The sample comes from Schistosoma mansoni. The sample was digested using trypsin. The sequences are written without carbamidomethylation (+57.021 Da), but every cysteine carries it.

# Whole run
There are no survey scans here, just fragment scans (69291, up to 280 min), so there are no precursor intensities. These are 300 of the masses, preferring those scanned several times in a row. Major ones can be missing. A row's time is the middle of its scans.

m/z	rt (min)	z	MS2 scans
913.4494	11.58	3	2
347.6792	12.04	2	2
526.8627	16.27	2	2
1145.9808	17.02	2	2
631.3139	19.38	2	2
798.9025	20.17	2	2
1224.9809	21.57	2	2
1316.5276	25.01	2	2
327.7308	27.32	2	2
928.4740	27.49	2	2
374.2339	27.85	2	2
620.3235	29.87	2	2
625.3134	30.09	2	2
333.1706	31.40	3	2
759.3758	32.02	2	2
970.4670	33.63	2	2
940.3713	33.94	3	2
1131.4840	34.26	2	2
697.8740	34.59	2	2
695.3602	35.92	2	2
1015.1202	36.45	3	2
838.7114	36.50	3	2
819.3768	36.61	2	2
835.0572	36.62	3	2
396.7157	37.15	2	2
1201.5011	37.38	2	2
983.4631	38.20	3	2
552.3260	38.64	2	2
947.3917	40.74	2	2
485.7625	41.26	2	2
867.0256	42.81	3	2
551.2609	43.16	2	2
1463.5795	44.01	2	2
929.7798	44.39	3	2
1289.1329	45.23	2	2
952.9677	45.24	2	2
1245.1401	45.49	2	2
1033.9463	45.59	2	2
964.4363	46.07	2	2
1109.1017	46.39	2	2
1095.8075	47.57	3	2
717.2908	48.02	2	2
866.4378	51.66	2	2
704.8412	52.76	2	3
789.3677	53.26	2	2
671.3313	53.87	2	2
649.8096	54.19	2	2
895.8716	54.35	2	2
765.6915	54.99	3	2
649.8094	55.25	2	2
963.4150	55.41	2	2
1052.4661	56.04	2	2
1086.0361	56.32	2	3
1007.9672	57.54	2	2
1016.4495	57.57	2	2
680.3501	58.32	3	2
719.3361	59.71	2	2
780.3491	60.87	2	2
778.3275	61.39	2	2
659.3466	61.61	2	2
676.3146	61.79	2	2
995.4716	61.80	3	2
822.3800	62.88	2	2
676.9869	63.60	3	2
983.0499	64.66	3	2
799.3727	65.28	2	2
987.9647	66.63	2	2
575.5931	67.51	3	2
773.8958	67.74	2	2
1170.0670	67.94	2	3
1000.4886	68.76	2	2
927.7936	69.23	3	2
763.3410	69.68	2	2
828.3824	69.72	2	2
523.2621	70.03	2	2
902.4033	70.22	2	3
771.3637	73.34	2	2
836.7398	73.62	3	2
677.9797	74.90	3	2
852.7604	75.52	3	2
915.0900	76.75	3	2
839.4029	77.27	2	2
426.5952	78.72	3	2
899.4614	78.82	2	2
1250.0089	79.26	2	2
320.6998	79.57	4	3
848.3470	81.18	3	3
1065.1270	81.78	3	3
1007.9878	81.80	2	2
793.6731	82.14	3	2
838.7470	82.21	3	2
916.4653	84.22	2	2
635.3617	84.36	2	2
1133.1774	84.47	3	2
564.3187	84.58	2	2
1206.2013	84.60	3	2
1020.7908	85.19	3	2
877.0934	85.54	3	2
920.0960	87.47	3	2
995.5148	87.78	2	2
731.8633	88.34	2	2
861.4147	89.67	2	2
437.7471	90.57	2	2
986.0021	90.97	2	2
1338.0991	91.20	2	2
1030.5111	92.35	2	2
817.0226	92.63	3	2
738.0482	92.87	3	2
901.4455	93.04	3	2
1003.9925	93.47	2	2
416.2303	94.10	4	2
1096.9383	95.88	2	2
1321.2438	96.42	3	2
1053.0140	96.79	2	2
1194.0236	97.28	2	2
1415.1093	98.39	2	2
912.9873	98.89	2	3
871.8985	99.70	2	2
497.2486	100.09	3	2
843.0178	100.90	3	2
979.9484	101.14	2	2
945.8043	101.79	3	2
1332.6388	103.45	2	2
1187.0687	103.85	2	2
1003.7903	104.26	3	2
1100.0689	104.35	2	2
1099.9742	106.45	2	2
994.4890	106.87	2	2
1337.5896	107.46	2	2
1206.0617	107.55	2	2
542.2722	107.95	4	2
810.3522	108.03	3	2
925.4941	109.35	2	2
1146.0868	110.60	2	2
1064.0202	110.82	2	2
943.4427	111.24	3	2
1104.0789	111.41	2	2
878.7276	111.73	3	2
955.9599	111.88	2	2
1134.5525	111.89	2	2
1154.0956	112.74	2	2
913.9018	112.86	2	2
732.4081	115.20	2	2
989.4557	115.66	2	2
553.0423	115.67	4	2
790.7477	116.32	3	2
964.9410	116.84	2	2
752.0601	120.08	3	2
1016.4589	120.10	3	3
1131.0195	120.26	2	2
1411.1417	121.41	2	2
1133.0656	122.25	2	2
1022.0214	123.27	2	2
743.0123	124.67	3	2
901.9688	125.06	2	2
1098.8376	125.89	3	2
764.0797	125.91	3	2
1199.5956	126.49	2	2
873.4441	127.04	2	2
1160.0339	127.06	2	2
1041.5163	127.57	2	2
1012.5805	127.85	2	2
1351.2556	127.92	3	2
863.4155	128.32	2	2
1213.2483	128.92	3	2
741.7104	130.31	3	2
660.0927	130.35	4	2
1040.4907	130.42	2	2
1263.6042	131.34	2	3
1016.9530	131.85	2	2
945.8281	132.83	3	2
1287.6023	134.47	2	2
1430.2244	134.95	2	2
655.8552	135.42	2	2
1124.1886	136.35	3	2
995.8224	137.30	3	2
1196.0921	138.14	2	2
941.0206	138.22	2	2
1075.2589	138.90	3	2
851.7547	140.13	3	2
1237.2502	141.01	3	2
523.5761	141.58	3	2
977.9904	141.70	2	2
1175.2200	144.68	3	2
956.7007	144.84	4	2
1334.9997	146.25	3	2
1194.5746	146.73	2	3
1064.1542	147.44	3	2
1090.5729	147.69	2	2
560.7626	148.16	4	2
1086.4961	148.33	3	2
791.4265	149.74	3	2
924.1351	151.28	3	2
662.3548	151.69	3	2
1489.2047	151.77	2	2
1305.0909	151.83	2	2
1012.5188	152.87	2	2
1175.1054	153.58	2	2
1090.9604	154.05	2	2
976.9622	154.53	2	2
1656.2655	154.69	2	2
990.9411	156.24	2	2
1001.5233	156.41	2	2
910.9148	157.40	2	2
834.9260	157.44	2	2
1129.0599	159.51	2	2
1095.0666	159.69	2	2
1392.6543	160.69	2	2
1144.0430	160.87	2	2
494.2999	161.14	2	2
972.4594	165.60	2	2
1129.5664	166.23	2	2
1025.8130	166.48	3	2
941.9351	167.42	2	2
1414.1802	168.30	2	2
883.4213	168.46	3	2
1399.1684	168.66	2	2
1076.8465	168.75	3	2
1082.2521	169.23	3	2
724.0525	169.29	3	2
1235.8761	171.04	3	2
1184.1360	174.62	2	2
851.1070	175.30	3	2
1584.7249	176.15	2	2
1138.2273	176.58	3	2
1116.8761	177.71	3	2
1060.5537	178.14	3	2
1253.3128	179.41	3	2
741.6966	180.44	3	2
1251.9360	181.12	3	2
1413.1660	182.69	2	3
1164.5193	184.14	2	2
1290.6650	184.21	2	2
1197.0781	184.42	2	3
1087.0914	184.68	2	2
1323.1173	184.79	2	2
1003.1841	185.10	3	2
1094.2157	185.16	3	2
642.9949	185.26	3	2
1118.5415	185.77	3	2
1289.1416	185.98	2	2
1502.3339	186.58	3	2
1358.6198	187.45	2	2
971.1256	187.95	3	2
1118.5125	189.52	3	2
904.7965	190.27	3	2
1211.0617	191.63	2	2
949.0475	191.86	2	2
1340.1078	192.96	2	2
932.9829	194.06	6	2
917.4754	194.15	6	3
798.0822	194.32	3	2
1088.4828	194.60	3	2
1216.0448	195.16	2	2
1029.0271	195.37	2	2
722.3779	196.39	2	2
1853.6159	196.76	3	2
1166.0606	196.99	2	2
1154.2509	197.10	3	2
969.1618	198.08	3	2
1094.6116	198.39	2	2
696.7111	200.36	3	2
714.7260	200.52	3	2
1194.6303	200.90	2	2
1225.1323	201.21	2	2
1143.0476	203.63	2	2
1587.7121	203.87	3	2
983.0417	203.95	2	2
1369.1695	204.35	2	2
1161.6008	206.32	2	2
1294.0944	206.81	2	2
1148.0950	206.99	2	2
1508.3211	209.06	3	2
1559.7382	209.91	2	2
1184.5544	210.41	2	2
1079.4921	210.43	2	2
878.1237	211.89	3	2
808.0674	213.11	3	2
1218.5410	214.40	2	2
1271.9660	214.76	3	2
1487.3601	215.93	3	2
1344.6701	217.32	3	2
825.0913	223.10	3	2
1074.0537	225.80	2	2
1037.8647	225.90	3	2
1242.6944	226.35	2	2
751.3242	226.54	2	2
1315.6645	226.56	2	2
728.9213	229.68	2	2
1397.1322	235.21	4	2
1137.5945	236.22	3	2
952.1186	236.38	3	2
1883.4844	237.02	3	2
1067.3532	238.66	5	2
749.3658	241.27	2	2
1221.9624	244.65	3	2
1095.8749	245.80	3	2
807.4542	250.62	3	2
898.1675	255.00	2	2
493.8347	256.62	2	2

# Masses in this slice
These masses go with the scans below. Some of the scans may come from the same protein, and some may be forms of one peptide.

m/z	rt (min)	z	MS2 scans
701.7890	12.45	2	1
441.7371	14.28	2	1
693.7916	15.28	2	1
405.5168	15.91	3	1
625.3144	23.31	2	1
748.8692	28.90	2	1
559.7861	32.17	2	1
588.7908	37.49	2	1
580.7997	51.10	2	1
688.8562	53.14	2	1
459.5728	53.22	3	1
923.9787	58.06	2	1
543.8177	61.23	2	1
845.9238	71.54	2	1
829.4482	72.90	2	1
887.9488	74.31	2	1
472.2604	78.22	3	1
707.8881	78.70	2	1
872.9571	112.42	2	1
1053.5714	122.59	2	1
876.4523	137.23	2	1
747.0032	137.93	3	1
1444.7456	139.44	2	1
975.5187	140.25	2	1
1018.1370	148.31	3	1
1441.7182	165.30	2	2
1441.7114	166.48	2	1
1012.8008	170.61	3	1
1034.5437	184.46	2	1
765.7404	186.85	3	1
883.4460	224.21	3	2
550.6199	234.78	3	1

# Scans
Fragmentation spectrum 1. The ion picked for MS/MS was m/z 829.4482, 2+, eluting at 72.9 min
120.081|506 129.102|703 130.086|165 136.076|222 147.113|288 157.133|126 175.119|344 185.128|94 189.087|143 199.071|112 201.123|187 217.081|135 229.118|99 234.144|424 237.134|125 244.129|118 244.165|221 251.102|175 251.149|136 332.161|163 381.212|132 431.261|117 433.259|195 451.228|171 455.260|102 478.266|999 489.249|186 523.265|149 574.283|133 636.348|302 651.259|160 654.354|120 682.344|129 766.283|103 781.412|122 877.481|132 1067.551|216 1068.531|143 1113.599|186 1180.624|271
Peak assignments: 120.081 = F immonium; 129.102 = y1-H2O; 130.086 = y1-NH3; 147.113 = y1; 189.087 = internal-ST; 201.123 = internal-VT; 234.144 = y2; 237.134 = internal-HV; 244.129 = b2; 251.149 = internal-IH; 332.161 = internal-PFS; 381.212 = y3; 478.266 = y4; 654.354 = a6; 682.344 = b6; 781.412 = b7; 877.481 = y8; 1067.551 = b10; 1113.599 = y10; 1180.624 = b11
Leading candidate: DKSTIHVTANIPFSK
Est. probability: 98%
Source protein: Large ribosomal subunit protein eL22 (G4LV42)

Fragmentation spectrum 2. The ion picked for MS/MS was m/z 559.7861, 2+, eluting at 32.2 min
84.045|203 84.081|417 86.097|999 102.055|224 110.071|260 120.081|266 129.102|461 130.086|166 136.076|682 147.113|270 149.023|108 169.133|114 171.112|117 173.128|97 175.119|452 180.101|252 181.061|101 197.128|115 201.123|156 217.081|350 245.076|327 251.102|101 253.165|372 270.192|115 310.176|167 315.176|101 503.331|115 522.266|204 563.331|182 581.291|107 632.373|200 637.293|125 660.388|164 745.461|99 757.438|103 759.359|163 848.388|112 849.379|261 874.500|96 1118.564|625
Peak assignments: 84.045 = E-H2O immonium; 84.081 = K-NH3 immonium; 86.097 = L/I immonium; 102.055 = E immonium; 129.102 = y1-H2O; 130.086 = y1-NH3; 147.113 = y1; 217.081 = a2; 245.076 = b2; 503.331 = y4; 632.373 = y5; 745.461 = y6; 874.500 = y7; 1118.564 = parent
Leading candidate: DEELESLRK
Est. probability: 99%
Source protein: Paramyosin (P06198)

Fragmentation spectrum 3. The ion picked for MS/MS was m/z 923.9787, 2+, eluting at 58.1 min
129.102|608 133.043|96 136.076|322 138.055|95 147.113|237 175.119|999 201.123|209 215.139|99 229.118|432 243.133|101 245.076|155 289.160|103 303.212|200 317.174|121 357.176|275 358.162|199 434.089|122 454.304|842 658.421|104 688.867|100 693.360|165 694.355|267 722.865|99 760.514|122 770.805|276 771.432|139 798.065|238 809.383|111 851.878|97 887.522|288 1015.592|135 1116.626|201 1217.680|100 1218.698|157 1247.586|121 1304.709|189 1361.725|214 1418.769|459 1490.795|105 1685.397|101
Peak assignments: 175.119 = y1; 201.123 = a2; 215.139 = internal-EL-CO; 229.118 = b2; 243.133 = internal-EL; 245.076 = internal-DE; 303.212 = y2; 358.162 = b3; 658.421 = y5; 887.522 = y7; 1015.592 = y8; 1116.626 = y9; 1217.680 = y10; 1304.709 = y11; 1361.725 = y12; 1418.769 = y13
Leading candidate: LDEAGGSTTQTQELLKR
Est. probability: 99%
Source protein: Paramyosin (P06198)

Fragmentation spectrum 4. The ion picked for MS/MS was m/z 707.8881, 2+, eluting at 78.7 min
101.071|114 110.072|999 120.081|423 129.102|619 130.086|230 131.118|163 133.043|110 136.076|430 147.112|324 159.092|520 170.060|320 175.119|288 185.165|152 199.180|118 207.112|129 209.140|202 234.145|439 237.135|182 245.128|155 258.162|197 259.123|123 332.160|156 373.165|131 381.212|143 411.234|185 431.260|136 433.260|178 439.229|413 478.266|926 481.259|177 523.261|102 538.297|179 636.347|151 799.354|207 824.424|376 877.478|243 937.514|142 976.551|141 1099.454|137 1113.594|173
Against scan 1, the neutral mass is about 243.12 Da lighter. Recurring here: scan 1's y1, y2, y3, y4, y8 and y10. Moved by the same mass: scan 1's b6 to 439.229 (b4 here), b7 to 538.297 (b5 here), b10 to 824.424 (b8 here), b11 to 937.514 (b9 here).
Peak assignments: 110.072 = H immonium; 120.081 = F immonium; 129.102 = y1-H2O; 130.086 = y1-NH3; 147.112 = y1; 209.140 = internal-HV-CO; 234.145 = y2; 237.135 = internal-HV; 245.128 = internal-PF; 332.160 = internal-PFS; 381.212 = y3; 411.234 = a4; 439.229 = b4; 478.266 = y4; 538.297 = b5; 824.424 = b8; 877.478 = y8; 937.514 = b9; 976.551 = y9; 1113.594 = y10
Leading candidate: STIHVTANIPFSK
Est. probability: 99%
Source protein: Large ribosomal subunit protein eL22 (G4LV42)

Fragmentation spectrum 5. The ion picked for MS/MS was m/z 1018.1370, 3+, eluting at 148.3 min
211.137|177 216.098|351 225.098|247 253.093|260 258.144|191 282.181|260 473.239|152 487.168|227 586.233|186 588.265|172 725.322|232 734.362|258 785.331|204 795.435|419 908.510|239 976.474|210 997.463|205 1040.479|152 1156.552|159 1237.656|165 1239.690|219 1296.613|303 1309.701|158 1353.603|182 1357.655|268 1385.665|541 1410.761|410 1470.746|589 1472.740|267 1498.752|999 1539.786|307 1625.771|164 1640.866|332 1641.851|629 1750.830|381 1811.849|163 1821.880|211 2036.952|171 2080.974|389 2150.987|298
Peak assignments: 216.098 = b2; 258.144 = y2-NH3; 588.265 = y5-CH4SO; 725.322 = y6-CH4SO; 1040.479 = b19++; 1156.552 = b10; 1296.613 = b12-H2O; 1353.603 = y24-H2O++; 1385.665 = b13; 1470.746 = a14; 1498.752 = b14; 1750.830 = b16; 1821.880 = b17; 2150.987 = b20
Leading candidate: SQLEAERDNLASALHDAEEALHDM(+15.99)DQK
Est. probability: 90%
Source protein: Paramyosin (P06198)

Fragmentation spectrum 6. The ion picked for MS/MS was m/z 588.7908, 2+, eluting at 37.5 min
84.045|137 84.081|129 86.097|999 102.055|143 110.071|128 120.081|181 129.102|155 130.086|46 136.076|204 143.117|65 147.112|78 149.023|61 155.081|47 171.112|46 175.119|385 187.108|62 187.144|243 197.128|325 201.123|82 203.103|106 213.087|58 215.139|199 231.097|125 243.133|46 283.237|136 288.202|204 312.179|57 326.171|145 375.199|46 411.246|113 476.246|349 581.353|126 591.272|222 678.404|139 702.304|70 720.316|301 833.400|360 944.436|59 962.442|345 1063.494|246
Peak assignments: 84.045 = E-H2O immonium; 86.097 = L/I immonium; 102.055 = E immonium; 175.119 = y1; 187.144 = a2; 197.128 = b2-H2O; 203.103 = internal-TE-CO; 213.087 = internal-TE-H2O; 215.139 = b2; 231.097 = internal-TE; 243.133 = internal-EL; 326.171 = b3-H2O; 375.199 = y3; 476.246 = y4; 591.272 = y5; 702.304 = y6-H2O; 720.316 = y6; 833.400 = y7; 944.436 = y8-H2O; 962.442 = y8; 1063.494 = y9
Leading candidate: ITELEDTAER
Est. probability: 99%
Source protein: Paramyosin (P06198)

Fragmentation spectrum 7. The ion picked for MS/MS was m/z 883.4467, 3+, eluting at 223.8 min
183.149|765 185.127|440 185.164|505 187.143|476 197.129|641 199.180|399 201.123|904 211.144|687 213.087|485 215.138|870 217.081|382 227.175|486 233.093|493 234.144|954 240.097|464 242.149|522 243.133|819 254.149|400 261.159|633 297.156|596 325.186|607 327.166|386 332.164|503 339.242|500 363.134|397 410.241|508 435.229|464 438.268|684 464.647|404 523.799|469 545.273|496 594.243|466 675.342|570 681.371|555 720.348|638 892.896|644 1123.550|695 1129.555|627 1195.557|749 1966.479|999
Peak assignments: nothing assigned
Leading candidate: none found

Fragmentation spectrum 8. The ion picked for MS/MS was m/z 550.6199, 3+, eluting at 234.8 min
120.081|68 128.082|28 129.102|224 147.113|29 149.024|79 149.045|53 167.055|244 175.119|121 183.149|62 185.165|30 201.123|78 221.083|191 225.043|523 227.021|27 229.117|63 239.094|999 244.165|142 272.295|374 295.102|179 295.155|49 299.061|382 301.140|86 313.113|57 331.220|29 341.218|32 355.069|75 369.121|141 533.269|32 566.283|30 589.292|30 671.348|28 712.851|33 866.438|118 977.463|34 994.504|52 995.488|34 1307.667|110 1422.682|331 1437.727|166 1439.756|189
Peak assignments: 120.081 = F immonium; 175.119 = y1; 295.155 = y4++; 331.220 = y2; 533.269 = y8++; 1307.667 = y10; 1422.682 = y11
Leading candidate: VKDLETFLDEERR
Est. probability: 90%
Source protein: Paramyosin (P06198)

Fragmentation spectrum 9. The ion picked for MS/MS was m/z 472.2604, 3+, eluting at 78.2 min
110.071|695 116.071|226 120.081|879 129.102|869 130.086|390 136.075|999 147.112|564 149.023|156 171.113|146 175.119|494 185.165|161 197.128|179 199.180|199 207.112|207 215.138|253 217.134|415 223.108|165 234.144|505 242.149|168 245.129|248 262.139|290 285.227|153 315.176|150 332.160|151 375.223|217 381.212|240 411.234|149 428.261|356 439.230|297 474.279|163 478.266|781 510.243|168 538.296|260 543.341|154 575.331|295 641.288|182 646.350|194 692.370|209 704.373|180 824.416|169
Same neutral mass as scan 4, in a different charge state and at about the same time. The peaks in common include that scan's b4, b5, y1, y2, y3 and y4.
Peak assignments: 110.071 = H immonium; 120.081 = F immonium; 129.102 = y1-H2O; 130.086 = y1-NH3; 147.112 = y1; 234.144 = y2; 332.160 = internal-PFS; 381.212 = y3; 411.234 = a4; 439.230 = b4; 478.266 = y4; 538.296 = b5; 692.370 = b7-H2O
Leading candidate: STIHVTANIPFSK
Est. probability: 99%
Source protein: Large ribosomal subunit protein eL22 (G4LV42)

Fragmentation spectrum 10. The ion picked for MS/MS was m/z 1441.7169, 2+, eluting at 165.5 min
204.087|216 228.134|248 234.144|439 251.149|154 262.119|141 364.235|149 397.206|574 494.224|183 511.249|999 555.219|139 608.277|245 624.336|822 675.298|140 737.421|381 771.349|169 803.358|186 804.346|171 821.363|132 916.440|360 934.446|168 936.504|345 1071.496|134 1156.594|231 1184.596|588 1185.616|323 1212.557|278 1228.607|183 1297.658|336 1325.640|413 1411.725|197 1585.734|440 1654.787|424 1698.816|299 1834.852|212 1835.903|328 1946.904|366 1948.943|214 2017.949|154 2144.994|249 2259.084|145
Peak assignments: 228.134 = internal-IN; 234.144 = y2; 251.149 = internal-LH; 262.119 = internal-NF; 364.235 = internal-LLH; 397.206 = y3; 494.224 = y4-NH3; 511.249 = y4; 624.336 = y5; 675.298 = b6-NH3; 737.421 = y6; 803.358 = b7-H2O; 804.346 = b7-NH3; 821.363 = b7; 916.440 = b8-H2O; 934.446 = b8; 936.504 = y8; 1156.594 = a10; 1184.596 = b10; 1228.607 = y10; 1297.658 = b11; 1325.640 = y11-H2O; 1411.725 = b12; 1585.734 = y13; 1654.787 = b14; 1698.816 = y14; 1835.903 = y15; 1946.904 = b16; 1948.943 = y16; 2017.949 = b17; 2259.084 = b19
Leading candidate: LTSENFELLHINQDYEAQILNYSK
Est. probability: 99%
Source protein: Paramyosin (P06198)

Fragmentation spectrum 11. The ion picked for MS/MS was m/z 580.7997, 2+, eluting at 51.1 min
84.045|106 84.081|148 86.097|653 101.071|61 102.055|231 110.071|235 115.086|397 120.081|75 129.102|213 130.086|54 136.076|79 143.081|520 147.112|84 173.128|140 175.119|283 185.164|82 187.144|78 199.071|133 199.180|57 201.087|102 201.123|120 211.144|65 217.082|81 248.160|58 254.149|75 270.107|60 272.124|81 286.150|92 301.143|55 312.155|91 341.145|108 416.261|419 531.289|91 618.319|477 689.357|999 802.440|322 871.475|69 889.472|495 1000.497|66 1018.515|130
Peak assignments: 84.045 = E-H2O immonium; 86.097 = L/I immonium; 101.071 = Q immonium; 102.055 = E immonium; 115.086 = a2; 143.081 = b2; 173.128 = internal-SL-CO; 175.119 = y1; 199.071 = internal-ES-H2O; 201.087 = internal-AE; 201.123 = internal-SL; 217.082 = internal-ES; 272.124 = b3; 286.150 = y2-NH3; 341.145 = b4-H2O; 416.261 = y3; 531.289 = y4; 618.319 = y5; 689.357 = y6; 802.440 = y7; 889.472 = y8; 1000.497 = y9-H2O; 1018.515 = y9
Leading candidate: AAESLASDLQR
Est. probability: 99%
Source protein: Paramyosin (P06198)

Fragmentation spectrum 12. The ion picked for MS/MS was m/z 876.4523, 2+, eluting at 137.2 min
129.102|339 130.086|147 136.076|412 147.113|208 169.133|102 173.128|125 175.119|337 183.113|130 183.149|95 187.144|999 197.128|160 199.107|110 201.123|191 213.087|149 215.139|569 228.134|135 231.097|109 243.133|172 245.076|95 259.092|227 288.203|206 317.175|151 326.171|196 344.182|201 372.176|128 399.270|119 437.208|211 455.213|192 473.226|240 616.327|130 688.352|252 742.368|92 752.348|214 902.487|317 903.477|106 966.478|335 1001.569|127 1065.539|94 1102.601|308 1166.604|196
Peak assignments: 129.102 = y1-H2O; 130.086 = y1-NH3; 147.113 = y1; 173.128 = internal-TV-CO; 183.113 = internal-TV-H2O; 187.144 = a2; 197.128 = b2-H2O; 201.123 = internal-TV; 213.087 = internal-TE-H2O; 215.139 = b2; 231.097 = internal-TE; 243.133 = internal-IE; 259.092 = internal-EE; 326.171 = b3-H2O; 344.182 = b3; 372.176 = internal-IEE; 455.213 = b4-H2O; 473.226 = b4; 688.352 = y6-CH4SO; 752.348 = y6; 902.487 = y8-CH4SO; 966.478 = y8; 1065.539 = y9; 1102.601 = y10-CH4SO; 1166.604 = y10
Leading candidate: TIEELTVTITEM(+15.99)EVK
Est. probability: 99%
Source protein: Paramyosin (P06198)

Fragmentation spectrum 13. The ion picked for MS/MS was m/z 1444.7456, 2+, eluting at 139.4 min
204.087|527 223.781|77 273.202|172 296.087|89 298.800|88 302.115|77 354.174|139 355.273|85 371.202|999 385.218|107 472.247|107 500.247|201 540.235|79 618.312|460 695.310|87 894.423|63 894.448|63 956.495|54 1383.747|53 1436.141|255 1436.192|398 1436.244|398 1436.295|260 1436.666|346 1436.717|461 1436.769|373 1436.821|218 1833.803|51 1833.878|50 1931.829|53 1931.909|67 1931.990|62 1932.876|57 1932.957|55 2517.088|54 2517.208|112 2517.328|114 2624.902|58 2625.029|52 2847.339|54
Peak assignments: 354.174 = b3-NH3; 371.202 = b3; 385.218 = y3-NH3; 472.247 = a4; 500.247 = b4; 618.312 = y5; 956.495 = b8; 1383.747 = b12; 1436.244 = parent-NH3++; 1833.878 = y16; 1932.957 = y17
Leading candidate: RVDELTIEVNTLTSQNSQLESENLR
Est. probability: 90%
Source protein: Paramyosin (P06198)

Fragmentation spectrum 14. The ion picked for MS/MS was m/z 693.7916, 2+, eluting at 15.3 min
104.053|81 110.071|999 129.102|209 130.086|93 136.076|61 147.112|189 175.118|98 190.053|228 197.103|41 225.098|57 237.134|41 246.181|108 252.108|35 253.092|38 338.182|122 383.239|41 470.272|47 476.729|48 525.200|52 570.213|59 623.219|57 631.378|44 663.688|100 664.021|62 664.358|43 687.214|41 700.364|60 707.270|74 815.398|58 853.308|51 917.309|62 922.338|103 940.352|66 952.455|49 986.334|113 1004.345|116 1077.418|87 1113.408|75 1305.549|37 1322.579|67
Peak assignments: 104.053 = M immonium; 110.071 = H immonium; 129.102 = y1-H2O; 130.086 = y1-NH3; 147.112 = y1; 190.053 = b1; 197.103 = internal-SH-CO; 225.098 = internal-SH; 237.134 = internal-HV; 246.181 = y2; 252.108 = internal-NH; 253.092 = internal-HD; 383.239 = y3; 470.272 = y4; 476.729 = y8++; 687.214 = b5; 700.364 = y6; 815.398 = y7; 917.309 = b7; 940.352 = b8-CH4SO; 952.455 = y8; 986.334 = b8-H2O; 1004.345 = b8
Leading candidate: (+42.01)-M(+15.99)MNHDTESHVK
Est. probability: 95%
Alternatives: (+42.01)-MM(+15.99)NHDTESHVK, 5%
Same sequence; the site is what is uncertain.
Source protein: Paramyosin (P06198)

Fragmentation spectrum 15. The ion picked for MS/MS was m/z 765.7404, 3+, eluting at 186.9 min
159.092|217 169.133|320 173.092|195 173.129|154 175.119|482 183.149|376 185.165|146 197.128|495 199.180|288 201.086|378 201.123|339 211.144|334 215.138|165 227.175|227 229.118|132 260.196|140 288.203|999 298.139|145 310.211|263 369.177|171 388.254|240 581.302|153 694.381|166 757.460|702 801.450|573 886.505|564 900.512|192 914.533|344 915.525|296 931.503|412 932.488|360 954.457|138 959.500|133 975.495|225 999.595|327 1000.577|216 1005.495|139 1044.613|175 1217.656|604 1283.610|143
Peak assignments: 260.196 = y2; 388.254 = y4; 581.302 = b5; 694.381 = b6; 801.450 = y8; 914.533 = y9; 954.457 = b8
Leading candidate: DKSHLIMEVDNVLGQLDGALK
Est. probability: 90%
Source protein: Paramyosin (P06198)

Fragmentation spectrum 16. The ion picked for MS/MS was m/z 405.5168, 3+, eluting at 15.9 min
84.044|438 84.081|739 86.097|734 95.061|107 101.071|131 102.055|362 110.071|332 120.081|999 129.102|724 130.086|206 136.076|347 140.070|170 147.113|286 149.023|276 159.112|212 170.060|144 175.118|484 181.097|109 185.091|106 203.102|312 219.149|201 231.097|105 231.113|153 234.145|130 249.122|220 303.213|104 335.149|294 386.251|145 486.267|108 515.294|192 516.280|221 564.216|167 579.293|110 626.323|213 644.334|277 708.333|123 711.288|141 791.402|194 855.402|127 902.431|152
Peak assignments: 84.044 = E-H2O immonium; 84.081 = K-NH3 immonium; 102.055 = E immonium; 120.081 = F immonium; 175.118 = y1; 203.102 = a2; 231.097 = b2; 303.213 = y2; 386.251 = y3-CH4SO; 515.294 = y4-CH4SO; 579.293 = y4; 644.334 = y5-CH4SO; 708.333 = y5; 791.402 = y6-CH4SO; 855.402 = y6
Leading candidate: TEEFEEM(+15.99)KR
Est. probability: 99%
Source protein: Paramyosin (P06198)

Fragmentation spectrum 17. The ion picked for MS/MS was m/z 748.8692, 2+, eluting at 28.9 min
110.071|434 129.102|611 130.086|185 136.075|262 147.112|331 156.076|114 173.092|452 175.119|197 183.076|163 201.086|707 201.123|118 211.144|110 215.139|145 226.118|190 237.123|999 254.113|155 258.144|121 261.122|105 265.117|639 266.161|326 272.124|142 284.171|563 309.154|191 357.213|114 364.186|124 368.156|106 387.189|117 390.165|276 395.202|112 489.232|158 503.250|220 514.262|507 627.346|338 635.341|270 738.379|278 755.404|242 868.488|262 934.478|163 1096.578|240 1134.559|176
Peak assignments: 110.071 = H immonium; 129.102 = y1-H2O; 130.086 = y1-NH3; 147.112 = y1; 173.092 = a2; 183.076 = b2-H2O; 201.086 = b2; 215.139 = internal-IT; 254.113 = b3-H2O; 266.161 = y2-H2O; 272.124 = b3; 284.171 = y2; 368.156 = internal-TEH; 395.202 = y3-H2O; 514.262 = y4; 627.346 = y5; 738.379 = y6-NH3; 755.404 = y6; 868.488 = y7; 1096.578 = y9
Leading candidate: EAAENNLQITEHK
Est. probability: 99%
Source protein: Paramyosin (P06198)

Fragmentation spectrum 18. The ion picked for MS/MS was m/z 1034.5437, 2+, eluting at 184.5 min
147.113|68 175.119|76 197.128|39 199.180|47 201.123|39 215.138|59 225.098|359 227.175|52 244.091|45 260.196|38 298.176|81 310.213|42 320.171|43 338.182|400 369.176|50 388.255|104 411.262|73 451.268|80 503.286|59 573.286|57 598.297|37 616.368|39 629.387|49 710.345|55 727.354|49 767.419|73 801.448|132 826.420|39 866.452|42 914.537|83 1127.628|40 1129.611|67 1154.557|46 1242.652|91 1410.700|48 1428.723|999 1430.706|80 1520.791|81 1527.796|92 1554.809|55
Against scan 15, this peptide measures about 227.13 Da lighter. The peaks in common include that scan's y2, y4, y8 and y9.
Peak assignments: 147.113 = y1; 199.180 = internal-LI-CO; 225.098 = b2; 227.175 = internal-LI; 244.091 = internal-DGA; 260.196 = y2; 320.171 = b3-H2O; 338.182 = b3; 388.255 = y4; 451.268 = b4; 503.286 = y5; 598.297 = b5; 616.368 = y6; 727.354 = b6; 801.448 = y8; 826.420 = b7; 914.537 = y9; 1127.628 = y11; 1154.557 = b10; 1242.652 = y12
Leading candidate: SHLIM(+15.99)EVDNVLGQLDGALK
Est. probability: 99%
Source protein: Paramyosin (P06198)

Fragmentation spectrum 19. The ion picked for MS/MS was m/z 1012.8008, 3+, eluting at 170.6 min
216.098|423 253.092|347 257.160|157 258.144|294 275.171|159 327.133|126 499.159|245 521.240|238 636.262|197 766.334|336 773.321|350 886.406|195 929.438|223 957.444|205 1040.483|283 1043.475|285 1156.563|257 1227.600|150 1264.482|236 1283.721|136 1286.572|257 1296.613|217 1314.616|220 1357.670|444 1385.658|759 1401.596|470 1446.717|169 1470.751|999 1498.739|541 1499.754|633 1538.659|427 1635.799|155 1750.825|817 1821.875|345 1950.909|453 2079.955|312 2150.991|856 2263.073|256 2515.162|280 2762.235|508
Against scan 5, this peptide measures about 16.01 Da lighter. Recurring here: scan 5's b2, b10, b13, b14, b16, b17, b19++ and b20.
Peak assignments: 216.098 = b2; 253.092 = internal-HD; 257.160 = y2-H2O; 258.144 = y2-NH3; 275.171 = y2; 499.159 = internal-HDMD; 521.240 = y4; 636.262 = y5; 773.321 = y6; 886.406 = y7; 929.438 = b8; 957.444 = y8; 1040.483 = b19++; 1043.475 = b9; 1156.563 = b10; 1227.600 = b11; 1286.572 = y11; 1296.613 = b12-H2O; 1314.616 = b12; 1357.670 = a13; 1385.658 = b13; 1401.596 = y12; 1470.751 = a14; 1498.739 = b14; 1499.754 = b14 isotope; 1538.659 = y13; 1635.799 = b15; 1750.825 = b16; 1821.875 = b17; 1950.909 = b18; 2079.955 = b19; 2150.991 = b20; 2762.235 = b25
Leading candidate: SQLEAERDNLASALHDAEEALHDMDQK
Est. probability: 99%
Source protein: Paramyosin (P06198)

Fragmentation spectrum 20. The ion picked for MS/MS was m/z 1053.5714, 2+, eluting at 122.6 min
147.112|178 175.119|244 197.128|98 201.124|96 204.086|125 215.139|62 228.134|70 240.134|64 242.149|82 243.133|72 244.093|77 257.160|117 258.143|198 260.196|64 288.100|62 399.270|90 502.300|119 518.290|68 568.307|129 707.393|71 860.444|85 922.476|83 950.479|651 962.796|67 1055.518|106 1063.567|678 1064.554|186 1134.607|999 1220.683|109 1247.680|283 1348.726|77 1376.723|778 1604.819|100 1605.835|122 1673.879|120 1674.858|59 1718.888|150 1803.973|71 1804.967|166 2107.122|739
Peak assignments: 147.112 = y1; 215.139 = internal-EL-CO; 228.134 = internal-LN; 242.149 = internal-LQ; 243.133 = internal-EL; 244.093 = internal-NE; 257.160 = y2-H2O; 258.143 = y2-NH3; 502.300 = y4; 707.393 = b6; 950.479 = b8; 1063.567 = b9; 1134.607 = b10; 1247.680 = b11; 1348.726 = a12; 1376.723 = b12; 1604.819 = b14; 1605.835 = b14 isotope; 1718.888 = b15
Leading candidate: RHQTALNELALEVENLQK
Est. probability: 99%
Source protein: Paramyosin (P06198)

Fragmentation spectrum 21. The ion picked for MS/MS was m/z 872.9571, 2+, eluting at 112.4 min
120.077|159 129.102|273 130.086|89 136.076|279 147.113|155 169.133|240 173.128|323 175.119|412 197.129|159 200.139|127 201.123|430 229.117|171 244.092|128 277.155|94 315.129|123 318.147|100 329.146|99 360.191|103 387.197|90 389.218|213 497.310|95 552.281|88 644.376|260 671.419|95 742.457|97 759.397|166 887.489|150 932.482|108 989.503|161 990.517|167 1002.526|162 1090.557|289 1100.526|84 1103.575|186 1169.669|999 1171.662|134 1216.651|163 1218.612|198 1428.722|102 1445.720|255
Peak assignments: 173.128 = a2; 175.119 = y1; 201.123 = b2; 329.146 = internal-VND; 552.281 = y9++; 644.376 = y5; 759.397 = y6; 887.489 = y7; 1002.526 = y8; 1103.575 = y9; 1216.651 = y10; 1428.722 = y12-NH3; 1445.720 = y12
Leading candidate: SLVNDLTDKN(+0.98)NLLER
Est. probability: 95%
Source protein: Paramyosin (P06198)

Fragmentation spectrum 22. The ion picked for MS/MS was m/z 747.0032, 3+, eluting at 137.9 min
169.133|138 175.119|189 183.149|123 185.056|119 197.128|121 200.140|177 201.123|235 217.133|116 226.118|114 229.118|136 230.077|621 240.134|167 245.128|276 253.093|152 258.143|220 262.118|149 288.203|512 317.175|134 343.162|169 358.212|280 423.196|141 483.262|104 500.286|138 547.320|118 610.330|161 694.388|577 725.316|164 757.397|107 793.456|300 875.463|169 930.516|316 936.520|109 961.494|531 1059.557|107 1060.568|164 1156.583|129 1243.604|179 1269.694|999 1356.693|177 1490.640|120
Peak assignments: 230.077 = b2; 258.143 = y2-NH3; 343.162 = b3
Leading candidate: DNLASALHDAEEALHDM(+15.99)DQK
Est. probability: 60%
Alternatives: anything else, 40%
Source protein: Paramyosin (P06198), if the peptide is right
Probable second peptide in the scan: EKDKPFLLPIEHVFTITGR [z=3] - 175.119 = y1; 547.320 = y5; 694.388 = y6; 793.456 = y7; 930.516 = y8; 1059.557 = y9; 1269.694 = y11

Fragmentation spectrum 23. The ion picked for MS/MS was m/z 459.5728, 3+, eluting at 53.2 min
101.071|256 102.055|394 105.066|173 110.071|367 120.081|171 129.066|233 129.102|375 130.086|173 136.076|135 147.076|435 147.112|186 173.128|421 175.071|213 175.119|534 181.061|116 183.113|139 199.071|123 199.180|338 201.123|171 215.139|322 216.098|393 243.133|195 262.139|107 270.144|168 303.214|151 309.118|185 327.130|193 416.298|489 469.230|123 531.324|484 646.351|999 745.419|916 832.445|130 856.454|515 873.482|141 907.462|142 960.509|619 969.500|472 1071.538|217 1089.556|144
Peak assignments: 101.071 = Q immonium; 102.055 = E immonium; 147.076 = a2; 173.128 = internal-SL-CO; 175.071 = b2; 175.119 = y1; 183.113 = internal-SL-H2O; 201.123 = internal-SL; 215.139 = internal-LE-CO; 216.098 = internal-SQ; 243.133 = internal-LE; 270.144 = b3-H2O; 303.214 = y2; 416.298 = y3; 531.324 = y4; 646.351 = y5; 745.419 = y6; 856.454 = y7-NH3; 873.482 = y7; 960.509 = y8; 1071.538 = y9-H2O; 1089.556 = y9
Leading candidate: SSLESQVDDLKR
Est. probability: 99%
Source protein: Paramyosin (P06198)

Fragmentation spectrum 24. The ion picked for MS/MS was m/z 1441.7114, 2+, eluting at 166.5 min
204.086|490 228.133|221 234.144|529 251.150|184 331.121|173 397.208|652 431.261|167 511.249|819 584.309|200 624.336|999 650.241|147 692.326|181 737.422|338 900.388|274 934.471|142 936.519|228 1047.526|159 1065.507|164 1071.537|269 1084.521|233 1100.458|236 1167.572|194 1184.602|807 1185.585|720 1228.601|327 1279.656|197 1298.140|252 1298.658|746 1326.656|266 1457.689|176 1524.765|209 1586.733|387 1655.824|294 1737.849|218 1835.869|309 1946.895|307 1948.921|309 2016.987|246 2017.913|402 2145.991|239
Same precursor as scan 10. The peaks in common include that scan's y2, y3, y4, y5, y6, y8, y10 and y15.
Peak assignments: 228.133 = internal-IN; 234.144 = y2; 251.150 = internal-LH; 397.208 = y3; 511.249 = y4; 624.336 = y5; 692.326 = b6; 737.422 = y6; 936.519 = y8; 1047.526 = b9; 1167.572 = b10-NH3; 1184.602 = b10; 1228.601 = y10; 1279.656 = b11-H2O; 1835.869 = y15; 1946.895 = b16; 2017.913 = b17; 2145.991 = b18
Leading candidate: LTSENFELLHINQDYEAQILNYSK
Est. probability: 90%
Source protein: Paramyosin (P06198)

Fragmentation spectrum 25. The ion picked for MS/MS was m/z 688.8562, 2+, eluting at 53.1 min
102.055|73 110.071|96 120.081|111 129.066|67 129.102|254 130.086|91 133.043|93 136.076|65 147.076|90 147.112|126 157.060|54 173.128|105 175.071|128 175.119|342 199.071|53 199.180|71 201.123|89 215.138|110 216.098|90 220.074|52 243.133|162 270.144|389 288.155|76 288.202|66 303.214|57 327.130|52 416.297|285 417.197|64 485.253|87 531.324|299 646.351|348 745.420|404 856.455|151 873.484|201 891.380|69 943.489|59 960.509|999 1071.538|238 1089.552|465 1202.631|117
Same neutral mass as scan 23, in a different charge state and at about the same time. Shared peaks include scan 23's y2, y3, y4, y5, y6, y7, y8 and y9.
Peak assignments: 102.055 = E immonium; 147.076 = a2; 157.060 = b2-H2O; 173.128 = internal-SL-CO; 175.071 = b2; 175.119 = y1; 201.123 = internal-SL; 215.138 = internal-LE-CO; 216.098 = internal-SQ; 243.133 = internal-LE; 270.144 = b3-H2O; 288.155 = b3; 303.214 = y2; 416.297 = y3; 417.197 = b4; 531.324 = y4; 646.351 = y5; 745.420 = y6; 856.455 = y7-NH3; 873.484 = y7; 943.489 = y8-NH3; 960.509 = y8; 1071.538 = y9-H2O; 1089.552 = y9; 1202.631 = y10
Leading candidate: SSLESQVDDLKR
Est. probability: 99%
Source protein: Paramyosin (P06198)

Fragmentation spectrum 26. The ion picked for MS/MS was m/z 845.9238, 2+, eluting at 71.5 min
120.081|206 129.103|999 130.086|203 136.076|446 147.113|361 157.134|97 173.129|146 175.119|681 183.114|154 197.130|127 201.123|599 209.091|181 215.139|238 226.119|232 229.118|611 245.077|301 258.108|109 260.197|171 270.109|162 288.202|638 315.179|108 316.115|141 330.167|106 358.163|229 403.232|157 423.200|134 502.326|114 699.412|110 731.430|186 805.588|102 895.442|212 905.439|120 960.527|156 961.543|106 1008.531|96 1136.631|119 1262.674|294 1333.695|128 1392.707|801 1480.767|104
Against scan 3, this peptide measures about 156.11 Da lighter. The peaks in common include that scan's b2 and b3. Moved by the same mass: scan 3's y7 to 731.430 (y6 here), y9 to 960.527 (y8 here), y13 to 1262.674 (y12 here).
Peak assignments: 129.103 = y1-H2O; 130.086 = y1-NH3; 147.113 = y1; 201.123 = a2; 229.118 = b2; 258.108 = internal-EAG; 260.197 = y2; 316.115 = internal-DEA; 330.167 = a3; 358.163 = b3; 502.326 = y4; 731.430 = y6; 960.527 = y8; 1262.674 = y12; 1333.695 = y13
Leading candidate: LDEAGGSTTQTQELLK
Est. probability: 99%
Source protein: Paramyosin (P06198)

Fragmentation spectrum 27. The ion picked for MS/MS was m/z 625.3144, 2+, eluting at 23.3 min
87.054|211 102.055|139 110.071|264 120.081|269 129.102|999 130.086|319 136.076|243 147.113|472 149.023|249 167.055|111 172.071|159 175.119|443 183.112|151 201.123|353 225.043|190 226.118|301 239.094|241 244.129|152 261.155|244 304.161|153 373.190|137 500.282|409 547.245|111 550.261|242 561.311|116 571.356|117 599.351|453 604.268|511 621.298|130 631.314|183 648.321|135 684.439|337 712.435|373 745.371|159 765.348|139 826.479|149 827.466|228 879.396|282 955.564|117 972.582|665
Peak assignments: nothing assigned
Leading candidate: none found

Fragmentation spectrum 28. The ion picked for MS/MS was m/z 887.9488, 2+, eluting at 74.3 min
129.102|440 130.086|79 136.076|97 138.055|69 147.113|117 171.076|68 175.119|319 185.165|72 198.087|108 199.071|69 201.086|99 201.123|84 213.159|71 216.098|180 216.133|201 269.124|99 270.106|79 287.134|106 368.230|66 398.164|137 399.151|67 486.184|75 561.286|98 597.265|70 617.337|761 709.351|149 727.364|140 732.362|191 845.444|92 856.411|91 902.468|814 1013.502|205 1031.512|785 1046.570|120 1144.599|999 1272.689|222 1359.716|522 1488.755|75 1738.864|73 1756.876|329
Peak assignments: 175.119 = y1; 198.087 = b2-H2O; 199.071 = b2-NH3; 201.086 = internal-AE; 216.098 = b2; 216.133 = internal-SK; 269.124 = b3-H2O; 270.106 = b3-NH3; 287.134 = b3; 398.164 = b4-H2O; 399.151 = b4-NH3; 486.184 = b5-NH3; 617.337 = y5; 727.364 = b7-NH3; 732.362 = y6; 845.444 = y7; 856.411 = b8-NH3; 902.468 = y8; 1013.502 = y9-H2O; 1031.512 = y9; 1144.599 = y10; 1272.689 = y11; 1359.716 = y12; 1488.755 = y13
Leading candidate: QSAESKLEGLDSQLNR
Est. probability: 99%
Source protein: Paramyosin (P06198)

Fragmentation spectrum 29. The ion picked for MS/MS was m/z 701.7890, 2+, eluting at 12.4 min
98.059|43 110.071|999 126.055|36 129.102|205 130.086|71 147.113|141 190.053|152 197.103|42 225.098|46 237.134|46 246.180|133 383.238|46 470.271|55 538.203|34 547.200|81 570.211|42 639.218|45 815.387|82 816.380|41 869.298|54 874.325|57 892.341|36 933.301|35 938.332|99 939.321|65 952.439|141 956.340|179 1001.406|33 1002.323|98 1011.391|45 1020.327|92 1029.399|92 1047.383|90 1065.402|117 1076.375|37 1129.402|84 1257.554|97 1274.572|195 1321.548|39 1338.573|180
Against scan 14, the neutral mass is about 15.99 Da heavier. The peaks in common include scan 14's b1, y1, y2, y3, y4, y7 and y8. Moved by the same mass: scan 14's b7 to 933.301, b8 to 1020.327.
Peak assignments: 110.071 = H immonium; 129.102 = y1-H2O; 130.086 = y1-NH3; 147.113 = y1; 190.053 = b1; 197.103 = internal-SH-CO; 225.098 = internal-SH; 237.134 = internal-HV; 246.180 = y2; 383.238 = y3; 470.271 = y4; 639.218 = b5-CH4SO; 815.387 = y7; 933.301 = b7; 952.439 = y8; 956.340 = b8-CH4SO; 1002.323 = b8-H2O; 1020.327 = b8
Leading candidate: (+42.01)-M(+15.99)M(+15.99)NHDTESHVK
Est. probability: 99%
Source protein: Paramyosin (P06198)

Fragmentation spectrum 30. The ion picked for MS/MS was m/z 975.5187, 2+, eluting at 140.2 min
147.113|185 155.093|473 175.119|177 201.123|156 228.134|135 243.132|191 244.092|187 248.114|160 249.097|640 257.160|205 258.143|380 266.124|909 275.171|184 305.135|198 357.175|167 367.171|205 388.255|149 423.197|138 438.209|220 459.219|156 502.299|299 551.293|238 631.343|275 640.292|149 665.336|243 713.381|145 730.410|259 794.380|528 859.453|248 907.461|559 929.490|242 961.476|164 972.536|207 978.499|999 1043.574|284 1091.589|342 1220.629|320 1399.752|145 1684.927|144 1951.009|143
Compared with scan 20, the neutral mass is about 156.11 Da lighter. The peaks in common include that scan's y1 and y4. Moved by the same mass: that scan's b6 to 551.293 (b5 here), b8 to 794.380 (b7 here), b9 to 907.461 (b8 here), b10 to 978.499 (b9 here), b11 to 1091.589 (b10 here).
Peak assignments: 147.113 = y1; 228.134 = internal-LN; 243.132 = internal-EL; 244.092 = internal-NE; 248.114 = b2-H2O; 249.097 = b2-NH3; 257.160 = y2-H2O; 258.143 = y2-NH3; 266.124 = b2; 275.171 = y2; 357.175 = internal-LNE; 367.171 = b3; 388.255 = y3; 438.209 = b4; 502.299 = y4; 551.293 = b5; 631.343 = y5; 665.336 = b6; 713.381 = y6-NH3; 730.410 = y6; 794.380 = b7; 859.453 = y7; 907.461 = b8; 961.476 = b9-NH3; 972.536 = y8; 978.499 = b9; 1043.574 = y9; 1091.589 = b10; 1220.629 = b11; 1399.752 = y12; 1684.927 = y15
Leading candidate: HQTALNELALEVENLQK
Est. probability: 99%
Source protein: Paramyosin (P06198)

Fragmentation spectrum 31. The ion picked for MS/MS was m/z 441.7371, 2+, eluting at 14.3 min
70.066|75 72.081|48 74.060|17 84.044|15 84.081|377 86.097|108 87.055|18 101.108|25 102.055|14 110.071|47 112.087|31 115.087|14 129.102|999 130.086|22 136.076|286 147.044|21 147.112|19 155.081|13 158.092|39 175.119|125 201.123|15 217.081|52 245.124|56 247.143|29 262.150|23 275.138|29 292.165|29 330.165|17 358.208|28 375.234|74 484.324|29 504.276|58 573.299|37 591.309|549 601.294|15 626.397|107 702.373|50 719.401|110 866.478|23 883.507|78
Peak assignments: 84.044 = E-H2O immonium; 84.081 = K-NH3 immonium; 86.097 = L/I immonium; 101.108 = K immonium; 102.055 = E immonium; 112.087 = R-NH3 immonium; 136.076 = Y immonium; 158.092 = y1-NH3; 175.119 = y1; 201.123 = internal-LS; 217.081 = internal-SE; 245.124 = y2-NH3; 262.150 = y2; 275.138 = b2-NH3; 292.165 = b2; 330.165 = internal-SEL; 358.208 = y3-NH3; 375.234 = y3; 504.276 = y4; 573.299 = y5-H2O; 591.309 = y5; 702.373 = y6-NH3; 719.401 = y6
Leading candidate: YKSELSR
Est. probability: 99%
Source protein: Paramyosin (P06198)

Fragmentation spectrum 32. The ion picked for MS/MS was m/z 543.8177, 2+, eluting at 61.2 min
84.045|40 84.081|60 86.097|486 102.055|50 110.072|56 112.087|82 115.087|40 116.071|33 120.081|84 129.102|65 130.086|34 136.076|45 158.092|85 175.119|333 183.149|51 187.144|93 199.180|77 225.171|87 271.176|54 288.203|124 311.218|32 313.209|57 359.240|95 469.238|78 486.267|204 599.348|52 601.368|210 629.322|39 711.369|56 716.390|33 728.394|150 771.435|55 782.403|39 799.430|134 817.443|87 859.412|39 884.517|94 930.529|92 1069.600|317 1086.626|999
Peak assignments: 84.045 = E-H2O immonium; 86.097 = L/I immonium; 102.055 = E immonium; 112.087 = R-NH3 immonium; 158.092 = y1-NH3; 175.119 = y1; 271.176 = y2-NH3; 288.203 = y2; 359.240 = y3; 469.238 = b4-NH3; 486.267 = b4; 599.348 = b5; 601.368 = y5; 711.369 = b6-NH3; 716.390 = y6; 728.394 = b6; 771.435 = a7; 782.403 = b7-NH3; 799.430 = b7; 817.443 = y7; 930.529 = y8; 1086.626 = parent
Leading candidate: RLTDLEALR
Est. probability: 99%
Source protein: Paramyosin (P06198)

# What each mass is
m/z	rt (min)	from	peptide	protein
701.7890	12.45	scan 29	(+42.01)-M(+15.99)M(+15.99)NHDTESHVK	Paramyosin (P06198)
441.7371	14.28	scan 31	YKSELSR	Paramyosin (P06198)
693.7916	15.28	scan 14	(+42.01)-M(+15.99)MNHDTESHVK (site uncertain)	Paramyosin (P06198)
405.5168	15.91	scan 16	TEEFEEM(+15.99)KR	Paramyosin (P06198)
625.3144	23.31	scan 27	unknown	-
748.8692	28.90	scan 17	EAAENNLQITEHK	Paramyosin (P06198)
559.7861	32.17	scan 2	DEELESLRK	Paramyosin (P06198)
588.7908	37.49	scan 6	ITELEDTAER	Paramyosin (P06198)
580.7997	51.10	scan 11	AAESLASDLQR	Paramyosin (P06198)
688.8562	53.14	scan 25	SSLESQVDDLKR	Paramyosin (P06198)
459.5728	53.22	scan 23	SSLESQVDDLKR	Paramyosin (P06198)
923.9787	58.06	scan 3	LDEAGGSTTQTQELLKR	Paramyosin (P06198)
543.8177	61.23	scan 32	RLTDLEALR	Paramyosin (P06198)
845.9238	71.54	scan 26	LDEAGGSTTQTQELLK	Paramyosin (P06198)
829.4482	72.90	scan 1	DKSTIHVTANIPFSK	Large ribosomal subunit protein eL22 (G4LV42)
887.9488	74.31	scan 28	QSAESKLEGLDSQLNR	Paramyosin (P06198)
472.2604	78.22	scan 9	STIHVTANIPFSK	Large ribosomal subunit protein eL22 (G4LV42)
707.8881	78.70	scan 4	STIHVTANIPFSK	Large ribosomal subunit protein eL22 (G4LV42)
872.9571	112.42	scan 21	SLVNDLTDKN(+0.98)NLLER	Paramyosin (P06198)
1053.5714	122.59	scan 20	RHQTALNELALEVENLQK	Paramyosin (P06198)
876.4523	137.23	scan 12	TIEELTVTITEM(+15.99)EVK	Paramyosin (P06198)
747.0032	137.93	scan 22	DNLASALHDAEEALHDM(+15.99)DQK (uncertain)	Paramyosin (P06198), if the peptide is right
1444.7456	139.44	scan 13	RVDELTIEVNTLTSQNSQLESENLR	Paramyosin (P06198)
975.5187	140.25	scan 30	HQTALNELALEVENLQK	Paramyosin (P06198)
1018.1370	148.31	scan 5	SQLEAERDNLASALHDAEEALHDM(+15.99)DQK	Paramyosin (P06198)
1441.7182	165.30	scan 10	LTSENFELLHINQDYEAQILNYSK	Paramyosin (P06198)
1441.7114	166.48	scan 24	LTSENFELLHINQDYEAQILNYSK	Paramyosin (P06198)
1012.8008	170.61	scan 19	SQLEAERDNLASALHDAEEALHDMDQK	Paramyosin (P06198)
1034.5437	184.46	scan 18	SHLIM(+15.99)EVDNVLGQLDGALK	Paramyosin (P06198)
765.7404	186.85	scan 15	DKSHLIMEVDNVLGQLDGALK	Paramyosin (P06198)
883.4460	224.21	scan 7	unknown	-
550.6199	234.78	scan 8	VKDLETFLDEERR	Paramyosin (P06198)

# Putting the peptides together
- Scans 1, 4 and 9: 2 peptides of Large ribosomal subunit protein eL22 (G4LV42). These scans cover residues 69-83 of its 131 residues.
- Scans 2, 3, 5, 6, 8, 10, 11, 12, 13, 14, 15, 16, 17, 18, 19, 20, 21, 23, 24, 25, 26, 28, 29, 30, 31 and 32: 22 peptides of Paramyosin (P06198). These scans cover residues 1-11, 66-82, 111-128, 136-156, 159-174, 196-219, 222-233, 299-307, 313-322, 364-399, 402-416, 438-473, 496-504, 509-530, 567-579 and 582-594 of its 866 residues. Scan 22 may belong here too.